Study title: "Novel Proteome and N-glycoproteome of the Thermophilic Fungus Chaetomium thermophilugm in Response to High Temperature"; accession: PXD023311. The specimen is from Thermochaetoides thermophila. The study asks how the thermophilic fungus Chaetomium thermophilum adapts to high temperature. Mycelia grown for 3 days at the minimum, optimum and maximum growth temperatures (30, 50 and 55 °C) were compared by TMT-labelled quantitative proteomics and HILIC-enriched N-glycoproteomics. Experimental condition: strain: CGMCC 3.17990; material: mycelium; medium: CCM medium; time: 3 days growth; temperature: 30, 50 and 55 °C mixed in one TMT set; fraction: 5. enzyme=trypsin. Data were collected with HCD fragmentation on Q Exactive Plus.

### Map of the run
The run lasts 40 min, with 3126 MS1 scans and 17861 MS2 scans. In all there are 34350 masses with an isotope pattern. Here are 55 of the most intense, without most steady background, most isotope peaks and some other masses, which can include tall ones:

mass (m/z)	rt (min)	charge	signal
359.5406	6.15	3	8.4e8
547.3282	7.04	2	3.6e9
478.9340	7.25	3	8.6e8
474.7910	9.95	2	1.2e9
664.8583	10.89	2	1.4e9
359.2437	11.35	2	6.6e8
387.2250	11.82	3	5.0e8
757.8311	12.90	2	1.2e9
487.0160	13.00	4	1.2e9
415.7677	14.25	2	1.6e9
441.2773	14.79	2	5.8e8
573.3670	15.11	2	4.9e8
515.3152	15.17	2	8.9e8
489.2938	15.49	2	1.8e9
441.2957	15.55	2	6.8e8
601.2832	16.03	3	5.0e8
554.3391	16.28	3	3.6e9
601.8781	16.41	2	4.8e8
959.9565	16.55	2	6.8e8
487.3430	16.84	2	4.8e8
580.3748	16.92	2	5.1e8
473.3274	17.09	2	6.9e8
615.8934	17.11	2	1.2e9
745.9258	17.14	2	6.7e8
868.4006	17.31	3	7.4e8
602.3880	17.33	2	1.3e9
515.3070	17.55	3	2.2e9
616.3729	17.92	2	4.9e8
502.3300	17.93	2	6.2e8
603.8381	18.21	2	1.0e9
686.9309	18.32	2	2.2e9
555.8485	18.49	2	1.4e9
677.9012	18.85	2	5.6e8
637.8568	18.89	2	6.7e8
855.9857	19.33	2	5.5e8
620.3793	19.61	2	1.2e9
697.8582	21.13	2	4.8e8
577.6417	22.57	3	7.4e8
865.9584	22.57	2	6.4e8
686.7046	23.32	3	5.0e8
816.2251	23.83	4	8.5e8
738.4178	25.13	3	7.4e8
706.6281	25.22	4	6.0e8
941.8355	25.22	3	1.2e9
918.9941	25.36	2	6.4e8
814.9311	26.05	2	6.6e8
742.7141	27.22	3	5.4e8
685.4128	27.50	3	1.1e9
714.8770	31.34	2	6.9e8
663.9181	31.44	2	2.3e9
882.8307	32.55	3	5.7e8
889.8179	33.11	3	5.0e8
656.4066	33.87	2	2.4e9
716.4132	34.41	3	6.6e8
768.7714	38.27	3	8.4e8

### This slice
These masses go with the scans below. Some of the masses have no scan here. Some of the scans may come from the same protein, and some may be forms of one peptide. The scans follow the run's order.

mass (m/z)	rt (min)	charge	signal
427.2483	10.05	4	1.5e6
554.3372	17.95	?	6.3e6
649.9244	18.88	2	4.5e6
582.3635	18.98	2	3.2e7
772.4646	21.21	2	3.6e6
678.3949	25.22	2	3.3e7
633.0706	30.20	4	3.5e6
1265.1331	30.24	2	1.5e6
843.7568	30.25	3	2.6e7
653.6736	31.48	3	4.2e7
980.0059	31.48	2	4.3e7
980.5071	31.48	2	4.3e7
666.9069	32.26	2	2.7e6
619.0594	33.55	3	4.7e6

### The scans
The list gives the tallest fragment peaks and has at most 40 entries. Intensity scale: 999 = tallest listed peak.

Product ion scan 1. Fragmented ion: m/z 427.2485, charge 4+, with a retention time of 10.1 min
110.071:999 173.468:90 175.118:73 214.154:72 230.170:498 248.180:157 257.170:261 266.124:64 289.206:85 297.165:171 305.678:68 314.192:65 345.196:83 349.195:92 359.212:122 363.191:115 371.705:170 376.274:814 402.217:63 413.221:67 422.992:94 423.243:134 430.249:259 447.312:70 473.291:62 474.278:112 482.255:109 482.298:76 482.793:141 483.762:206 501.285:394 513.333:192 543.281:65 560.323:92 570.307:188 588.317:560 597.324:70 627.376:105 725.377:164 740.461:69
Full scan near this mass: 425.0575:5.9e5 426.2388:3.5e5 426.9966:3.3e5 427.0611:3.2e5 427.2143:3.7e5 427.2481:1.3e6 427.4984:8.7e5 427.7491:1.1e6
Interpreted peaks: y1 = 376.274, y2 = 513.333, y2^2 = 257.170, y3 = 627.376, y3^2 = 314.192, y4 = 740.461, b1 = 359.212, b2 = 430.249, b3 = 501.285, b4 = 588.317, b5 = 725.377, b5^2 = 363.191, b7^2 = 483.762, b9^2 = 597.324, y3-17^2 = 305.678, y6-17^2 = 482.793, b4-18 = 570.307, a3 = 473.291, a4 = 560.323, prec-17^4 = 422.992, int HQ = 266.124, H immonium = 110.071, cleaved tag = 230.170, prec-17^4 M+1 = 423.243
Top hit: [TMT6plex]-EAASHQLLNHK[TMT6plex]
ID confidence: 0.99
Source protein: Putative sister chromatid cohesion protein (CTHT_0022910, G0S4I1, Chaetomium thermophilum)

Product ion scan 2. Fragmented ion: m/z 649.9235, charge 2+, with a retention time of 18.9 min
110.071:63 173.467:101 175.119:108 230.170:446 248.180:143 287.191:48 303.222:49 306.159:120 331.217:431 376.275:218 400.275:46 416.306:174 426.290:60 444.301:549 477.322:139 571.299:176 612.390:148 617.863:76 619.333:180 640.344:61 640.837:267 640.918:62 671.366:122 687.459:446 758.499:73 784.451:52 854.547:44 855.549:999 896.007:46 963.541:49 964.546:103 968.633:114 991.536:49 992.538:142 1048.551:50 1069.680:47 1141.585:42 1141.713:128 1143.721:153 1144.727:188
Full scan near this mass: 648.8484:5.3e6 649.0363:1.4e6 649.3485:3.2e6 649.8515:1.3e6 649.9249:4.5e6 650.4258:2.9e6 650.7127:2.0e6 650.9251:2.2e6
Interpreted peaks: y1 = 376.275, y2 = 477.322, y4 = 687.459, y5 = 758.499, y6 = 855.549, y7 = 968.633, b1 = 331.217, b2 = 444.301, b4 = 612.390, b2-18 = 426.290, a1 = 303.222, a2 = 416.306, prec-18^2 = 640.918, cleaved tag = 230.170
Top hit: [TMT6plex]-TIPAPITK[TMT6plex]
ID confidence: 0.99
Source protein: Dolichyl-phosphate-mannose--protein mannosyltransferase (CTHT_0008630, G0S039, Chaetomium thermophilum)

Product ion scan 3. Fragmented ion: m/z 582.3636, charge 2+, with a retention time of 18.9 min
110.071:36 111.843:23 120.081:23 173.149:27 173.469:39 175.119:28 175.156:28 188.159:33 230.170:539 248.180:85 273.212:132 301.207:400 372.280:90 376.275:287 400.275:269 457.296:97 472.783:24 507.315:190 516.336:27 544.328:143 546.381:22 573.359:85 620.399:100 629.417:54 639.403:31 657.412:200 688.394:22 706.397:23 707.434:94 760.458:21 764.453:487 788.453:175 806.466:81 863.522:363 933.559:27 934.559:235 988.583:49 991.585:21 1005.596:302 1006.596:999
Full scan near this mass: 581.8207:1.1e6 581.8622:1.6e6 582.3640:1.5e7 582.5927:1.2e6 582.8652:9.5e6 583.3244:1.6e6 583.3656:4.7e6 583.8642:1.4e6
Interpreted peaks: y1 = 376.275, y2 = 507.315, y3 = 620.399, y4 = 707.434, y5 = 764.453, y6 = 863.522, b1 = 301.207, b2 = 400.275, b3 = 457.296, b4 = 544.328, b5 = 657.412, b6 = 788.453, b5-18 = 639.403, a1 = 273.212, a2 = 372.280, a4 = 516.336, a5 = 629.417, a6 = 760.458, prec-18^2 = 573.359, cleaved tag = 230.170
Top hit: [TMT6plex]-AVGSLMK[TMT6plex]
ID confidence: 0.99
Source protein: Methyltransferase domain-containing protein (CTHT_0044530, G0S947, Chaetomium thermophilum)

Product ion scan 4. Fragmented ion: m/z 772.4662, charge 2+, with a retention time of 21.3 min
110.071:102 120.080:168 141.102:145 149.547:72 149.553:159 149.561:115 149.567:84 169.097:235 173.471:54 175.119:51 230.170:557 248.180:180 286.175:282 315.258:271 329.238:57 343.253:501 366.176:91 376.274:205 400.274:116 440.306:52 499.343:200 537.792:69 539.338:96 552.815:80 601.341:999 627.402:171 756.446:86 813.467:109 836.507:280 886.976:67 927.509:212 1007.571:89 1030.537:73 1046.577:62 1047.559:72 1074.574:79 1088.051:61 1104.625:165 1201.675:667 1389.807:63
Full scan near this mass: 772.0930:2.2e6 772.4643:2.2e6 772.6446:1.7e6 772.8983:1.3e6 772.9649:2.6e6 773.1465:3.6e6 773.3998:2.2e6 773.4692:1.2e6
Interpreted peaks: y1 = 376.274, y2 = 539.338, y5 = 836.507, y7 = 1007.571, y8 = 1104.625, y8^2 = 552.815, y9 = 1201.675, y9^2 = 601.341, b1 = 343.253, b2 = 440.306, a1 = 315.258, int PPGN = 366.176, cleaved tag = 230.170
Top hit: [TMT6plex]-LPPGNPSLYK[TMT6plex]
ID confidence: 0.99
Source protein: Dolichyl-phosphate-mannose--protein mannosyltransferase (CTHT_0008630, G0S039, Chaetomium thermophilum)

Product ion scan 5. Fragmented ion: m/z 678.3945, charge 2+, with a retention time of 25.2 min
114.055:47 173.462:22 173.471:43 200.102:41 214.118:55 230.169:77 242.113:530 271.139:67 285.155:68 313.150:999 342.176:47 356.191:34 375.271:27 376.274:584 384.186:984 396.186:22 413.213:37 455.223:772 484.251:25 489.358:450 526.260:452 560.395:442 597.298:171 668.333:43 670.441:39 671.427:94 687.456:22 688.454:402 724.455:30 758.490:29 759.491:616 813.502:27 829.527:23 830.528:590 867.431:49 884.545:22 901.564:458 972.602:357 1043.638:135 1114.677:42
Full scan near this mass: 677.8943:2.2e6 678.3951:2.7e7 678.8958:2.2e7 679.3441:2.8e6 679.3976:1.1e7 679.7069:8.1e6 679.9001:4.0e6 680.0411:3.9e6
Interpreted peaks: y1 = 376.274, y2 = 489.358, y3 = 560.395, y4 = 688.454, y5 = 759.491, y6 = 830.528, y7 = 901.564, y8 = 972.602, y9 = 1043.638, y10 = 1114.677, b1 = 114.055, b2 = 242.113, b3 = 313.150, b4 = 384.186, b5 = 455.223, b6 = 526.260, b7 = 597.298, b8 = 668.333, b10 = 867.431, y4-18 = 670.441, y4-17 = 671.427, y6-17 = 813.502, y7-17 = 884.545, a2 = 214.118, a3 = 285.155, a4 = 356.191, int QA = 200.102, int QAA = 271.139, int QAAA = 342.176, cleaved tag = 230.169
Top hit: [Acetyl]-AQAAAAAAQAIK[TMT6plex]
ID confidence: 0.99
Source protein: Uncharacterized protein (CTHT_0048350, G0SAZ6, Chaetomium thermophilum)

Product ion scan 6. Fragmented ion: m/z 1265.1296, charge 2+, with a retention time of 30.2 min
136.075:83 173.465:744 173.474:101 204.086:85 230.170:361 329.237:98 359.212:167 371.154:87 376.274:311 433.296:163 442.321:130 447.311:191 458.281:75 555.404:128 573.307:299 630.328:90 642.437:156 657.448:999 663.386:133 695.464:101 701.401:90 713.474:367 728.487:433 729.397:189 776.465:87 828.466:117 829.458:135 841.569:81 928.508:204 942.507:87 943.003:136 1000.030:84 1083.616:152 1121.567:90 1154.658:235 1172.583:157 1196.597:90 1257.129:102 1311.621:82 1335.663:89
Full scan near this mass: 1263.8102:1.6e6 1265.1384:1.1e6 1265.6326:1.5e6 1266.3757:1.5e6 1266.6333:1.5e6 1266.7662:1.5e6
Interpreted peaks: y1 = 376.274, y2 = 433.296, y4 = 663.386, y5 = 776.465, b1 = 359.212, b2 = 458.281, b3 = 573.307, b4 = 630.328, b5 = 729.397, b6 = 828.466, a5 = 701.401, Y immonium = 136.075, cleaved tag = 230.170
Top hit: [TMT6plex]-EVDGVVYEVDC[Carbamidomethyl]QMITEGK[TMT6plex]
ID confidence: 0.99
Source protein: Translationally-controlled tumor protein homolog (CTHT_0070020, G0SHH3, Chaetomium thermophilum)

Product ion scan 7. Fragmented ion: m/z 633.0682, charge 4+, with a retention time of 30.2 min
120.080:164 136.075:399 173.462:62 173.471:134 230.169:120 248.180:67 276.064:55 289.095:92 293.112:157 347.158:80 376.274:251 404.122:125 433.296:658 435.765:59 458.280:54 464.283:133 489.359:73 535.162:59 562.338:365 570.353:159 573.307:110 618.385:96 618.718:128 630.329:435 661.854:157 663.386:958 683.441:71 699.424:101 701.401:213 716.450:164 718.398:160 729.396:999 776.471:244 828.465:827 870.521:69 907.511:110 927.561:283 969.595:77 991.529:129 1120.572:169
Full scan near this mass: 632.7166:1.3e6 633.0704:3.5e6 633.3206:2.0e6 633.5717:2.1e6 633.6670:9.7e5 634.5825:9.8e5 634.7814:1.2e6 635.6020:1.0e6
Same neutral mass as scan 6, in a different charge state and at about the same time. Shared peaks include that scan's b3, b4, b5, b6, y1, y2, y4 and y5.
Interpreted peaks: y1 = 376.274, y2 = 433.296, y3 = 562.338, y4 = 663.386, y5 = 776.471, y6 = 907.511, b2 = 458.280, b3 = 573.307, b4 = 630.329, b5 = 729.396, b6 = 828.465, b7 = 991.529, b8 = 1120.572, a5 = 701.401, int DC[Carbamidomethyl] = 276.064, int C[Carbamidomethyl]Q = 289.095, int YE = 293.112, int DC[Carbamidomethyl]Q = 404.122, int DC[Carbamidomethyl]QM = 535.162, Y immonium = 136.075, cleaved tag = 230.169
Top hit: [TMT6plex]-EVDGVVYEVDC[Carbamidomethyl]QMITEGK[TMT6plex]
ID confidence: 0.99
Source protein: Translationally-controlled tumor protein homolog (CTHT_0070020, G0SHH3, Chaetomium thermophilum)

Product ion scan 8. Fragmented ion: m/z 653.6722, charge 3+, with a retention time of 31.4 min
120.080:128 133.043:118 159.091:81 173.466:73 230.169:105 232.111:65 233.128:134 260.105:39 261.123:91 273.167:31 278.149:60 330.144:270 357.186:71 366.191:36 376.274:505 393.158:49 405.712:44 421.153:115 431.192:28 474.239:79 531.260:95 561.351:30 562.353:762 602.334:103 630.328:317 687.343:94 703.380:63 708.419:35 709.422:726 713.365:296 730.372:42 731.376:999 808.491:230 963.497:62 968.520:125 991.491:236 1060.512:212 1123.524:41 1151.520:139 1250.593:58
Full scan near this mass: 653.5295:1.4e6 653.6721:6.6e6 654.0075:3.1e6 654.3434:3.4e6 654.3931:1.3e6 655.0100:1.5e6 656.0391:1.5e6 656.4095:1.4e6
Interpreted peaks: y1 = 376.274, y2 = 562.353, y3 = 709.422, y4 = 808.491, y5 = 968.520, b2 = 474.239, b3 = 531.260, b4 = 630.328, b5 = 731.376, b7 = 991.491, b8 = 1151.520, b9 = 1250.593, y2-17^2 = 273.167, b5-18 = 713.365, a4 = 602.334, a5 = 703.380, a7 = 963.497, a8 = 1123.524, int C[Carbamidomethyl]V-28 = 232.111, int PY-28 = 233.128, int C[Carbamidomethyl]V = 260.105, int PY = 261.123, int PYC[Carbamidomethyl] = 421.153, F immonium = 120.080, C(cam) immonium = 133.043, W immonium = 159.091, cleaved tag = 230.169
Top hit: [TMT6plex]-EDGVTPYC[Carbamidomethyl]VFWK[TMT6plex]
ID confidence: 0.99
Source protein: Translationally-controlled tumor protein homolog (CTHT_0070020, G0SHH3, Chaetomium thermophilum)

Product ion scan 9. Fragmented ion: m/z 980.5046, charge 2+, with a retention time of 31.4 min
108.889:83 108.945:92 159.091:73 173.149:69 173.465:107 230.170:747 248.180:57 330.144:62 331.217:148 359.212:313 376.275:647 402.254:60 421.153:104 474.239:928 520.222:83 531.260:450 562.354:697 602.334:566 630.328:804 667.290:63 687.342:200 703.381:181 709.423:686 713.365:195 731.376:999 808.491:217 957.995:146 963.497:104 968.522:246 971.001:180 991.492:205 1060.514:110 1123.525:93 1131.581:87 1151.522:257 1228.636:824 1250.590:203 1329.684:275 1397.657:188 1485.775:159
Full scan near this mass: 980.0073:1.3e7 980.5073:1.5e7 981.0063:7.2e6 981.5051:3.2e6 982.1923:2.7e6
Interpreted peaks: y1 = 376.275, y2 = 562.354, y3 = 709.423, y4 = 808.491, y5 = 968.522, y6 = 1131.581, y7 = 1228.636, y8 = 1329.684, y10 = 1485.775, b1 = 359.212, b2 = 474.239, b3 = 531.260, b4 = 630.328, b5 = 731.376, b7 = 991.492, b8 = 1151.522, b9 = 1250.590, b10 = 1397.657, b5-18 = 713.365, a1 = 331.217, a4 = 602.334, a5 = 703.381, a7 = 963.497, a8 = 1123.525, prec-18^2 = 971.001, int PYC[Carbamidomethyl] = 421.153, int PYC[Carbamidomethyl]V = 520.222, int PYC[Carbamidomethyl]VF = 667.290, W immonium = 159.091, cleaved tag = 230.170
Top hit: [TMT6plex]-EDGVTPYC[Carbamidomethyl]VFWK[TMT6plex] selected as M+1
ID confidence: 0.99
Source protein: Translationally-controlled tumor protein homolog (CTHT_0070020, G0SHH3, Chaetomium thermophilum)

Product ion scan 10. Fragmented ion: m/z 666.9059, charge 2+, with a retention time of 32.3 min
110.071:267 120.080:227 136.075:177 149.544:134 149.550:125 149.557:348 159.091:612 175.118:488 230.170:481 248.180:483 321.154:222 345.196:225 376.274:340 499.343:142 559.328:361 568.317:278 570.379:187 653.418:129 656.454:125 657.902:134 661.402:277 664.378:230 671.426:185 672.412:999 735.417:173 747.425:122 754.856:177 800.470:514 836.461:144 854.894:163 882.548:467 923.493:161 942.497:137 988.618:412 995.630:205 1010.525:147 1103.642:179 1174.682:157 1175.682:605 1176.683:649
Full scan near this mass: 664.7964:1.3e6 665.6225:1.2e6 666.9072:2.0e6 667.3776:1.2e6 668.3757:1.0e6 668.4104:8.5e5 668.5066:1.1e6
Interpreted peaks: y1 = 175.118, y5 = 661.402, y8 = 988.618, b1 = 345.196, b3 = 559.328, b4 = 672.412, b6 = 882.548, b7 = 995.630, y2-17 = 321.154, prec-18^2 = 657.902, Y immonium = 136.075, cleaved tag = 230.170
Top hit: [TMT6plex]-DTLLPLLYR
ID confidence: 0.99
Source protein: Putative sister chromatid cohesion protein (CTHT_0022910, G0S4I1, Chaetomium thermophilum)

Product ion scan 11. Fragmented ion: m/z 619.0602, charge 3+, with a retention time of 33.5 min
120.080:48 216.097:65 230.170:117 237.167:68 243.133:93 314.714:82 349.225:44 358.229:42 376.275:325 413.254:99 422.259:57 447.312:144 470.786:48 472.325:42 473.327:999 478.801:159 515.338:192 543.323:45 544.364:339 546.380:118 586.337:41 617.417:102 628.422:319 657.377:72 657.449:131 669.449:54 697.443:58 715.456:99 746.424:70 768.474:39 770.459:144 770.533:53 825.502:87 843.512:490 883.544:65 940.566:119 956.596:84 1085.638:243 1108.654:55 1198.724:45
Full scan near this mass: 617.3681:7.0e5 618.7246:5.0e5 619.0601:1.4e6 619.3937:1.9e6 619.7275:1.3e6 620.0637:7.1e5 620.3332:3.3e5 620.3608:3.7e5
Interpreted peaks: y1 = 376.275, y2 = 473.327, y2^2 = 237.167, y3 = 544.364, y4 = 657.449, y5 = 770.533, b3 = 515.338, b4 = 628.422, b5 = 715.456, b6 = 843.512, b7 = 956.596, b8 = 1085.638, b9 = 1198.724, b5-18 = 697.443, b6-18 = 825.502, int SQ = 216.097, int LE = 243.133, cleaved tag = 230.170
Top hit: [TMT6plex]-LTAISQLELLAPK[TMT6plex]
ID confidence: 0.99
Source protein: Putative sister chromatid cohesion protein (CTHT_0022910, G0S4I1, Chaetomium thermophilum)

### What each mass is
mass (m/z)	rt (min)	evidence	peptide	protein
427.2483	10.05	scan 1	[TMT6plex]-EAASHQLLNHK[TMT6plex]	Putative sister chromatid cohesion protein (G0S4I1)
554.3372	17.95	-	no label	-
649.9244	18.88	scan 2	[TMT6plex]-TIPAPITK[TMT6plex]	Dolichyl-phosphate-mannose--protein mannosyltransferase (G0S039)
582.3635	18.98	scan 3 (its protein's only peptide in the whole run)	[TMT6plex]-AVGSLMK[TMT6plex]	Methyltransferase domain-containing protein (G0S947) (rests on one peptide)
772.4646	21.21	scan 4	[TMT6plex]-LPPGNPSLYK[TMT6plex]	Dolichyl-phosphate-mannose--protein mannosyltransferase (G0S039)
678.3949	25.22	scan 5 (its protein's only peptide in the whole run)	[Acetyl]-AQAAAAAAQAIK[TMT6plex]	Uncharacterized protein (G0SAZ6) (rests on one peptide)
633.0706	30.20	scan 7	[TMT6plex]-EVDGVVYEVDC[Carbamidomethyl]QMITEGK[TMT6plex]	Translationally-controlled tumor protein homolog (G0SHH3)
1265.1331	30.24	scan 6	[TMT6plex]-EVDGVVYEVDC[Carbamidomethyl]QMITEGK[TMT6plex]	Translationally-controlled tumor protein homolog (G0SHH3)
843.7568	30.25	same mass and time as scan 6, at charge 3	[TMT6plex]-EVDGVVYEVDC[Carbamidomethyl]QMITEGK[TMT6plex]	Translationally-controlled tumor protein homolog (G0SHH3)
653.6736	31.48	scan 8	[TMT6plex]-EDGVTPYC[Carbamidomethyl]VFWK[TMT6plex]	Translationally-controlled tumor protein homolog (G0SHH3)
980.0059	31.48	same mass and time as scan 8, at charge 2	[TMT6plex]-EDGVTPYC[Carbamidomethyl]VFWK[TMT6plex]	Translationally-controlled tumor protein homolog (G0SHH3)
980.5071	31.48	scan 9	[TMT6plex]-EDGVTPYC[Carbamidomethyl]VFWK[TMT6plex] selected as M+1	Translationally-controlled tumor protein homolog (G0SHH3)
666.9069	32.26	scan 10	[TMT6plex]-DTLLPLLYR	Putative sister chromatid cohesion protein (G0S4I1)
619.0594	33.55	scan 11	[TMT6plex]-LTAISQLELLAPK[TMT6plex]	Putative sister chromatid cohesion protein (G0S4I1)

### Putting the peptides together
- Scans 1, 10 and 11: 3 peptides of Putative sister chromatid cohesion protein (CTHT_0022910, G0S4I1, Chaetomium thermophilum). These scans cover residues 73-83, 754-762 and 914-926 of its 1621 residues.
- Scans 2 and 4: 2 peptides of Dolichyl-phosphate-mannose--protein mannosyltransferase (CTHT_0008630, G0S039, Chaetomium thermophilum). These scans cover residues 424-431 and 527-536 of its 740 residues.
- Scans 6, 7, 8 and 9: 2 peptides of Translationally-controlled tumor protein homolog (CTHT_0070020, G0SHH3, Chaetomium thermophilum). These scans cover residues 22-39 and 151-162 of its 170 residues.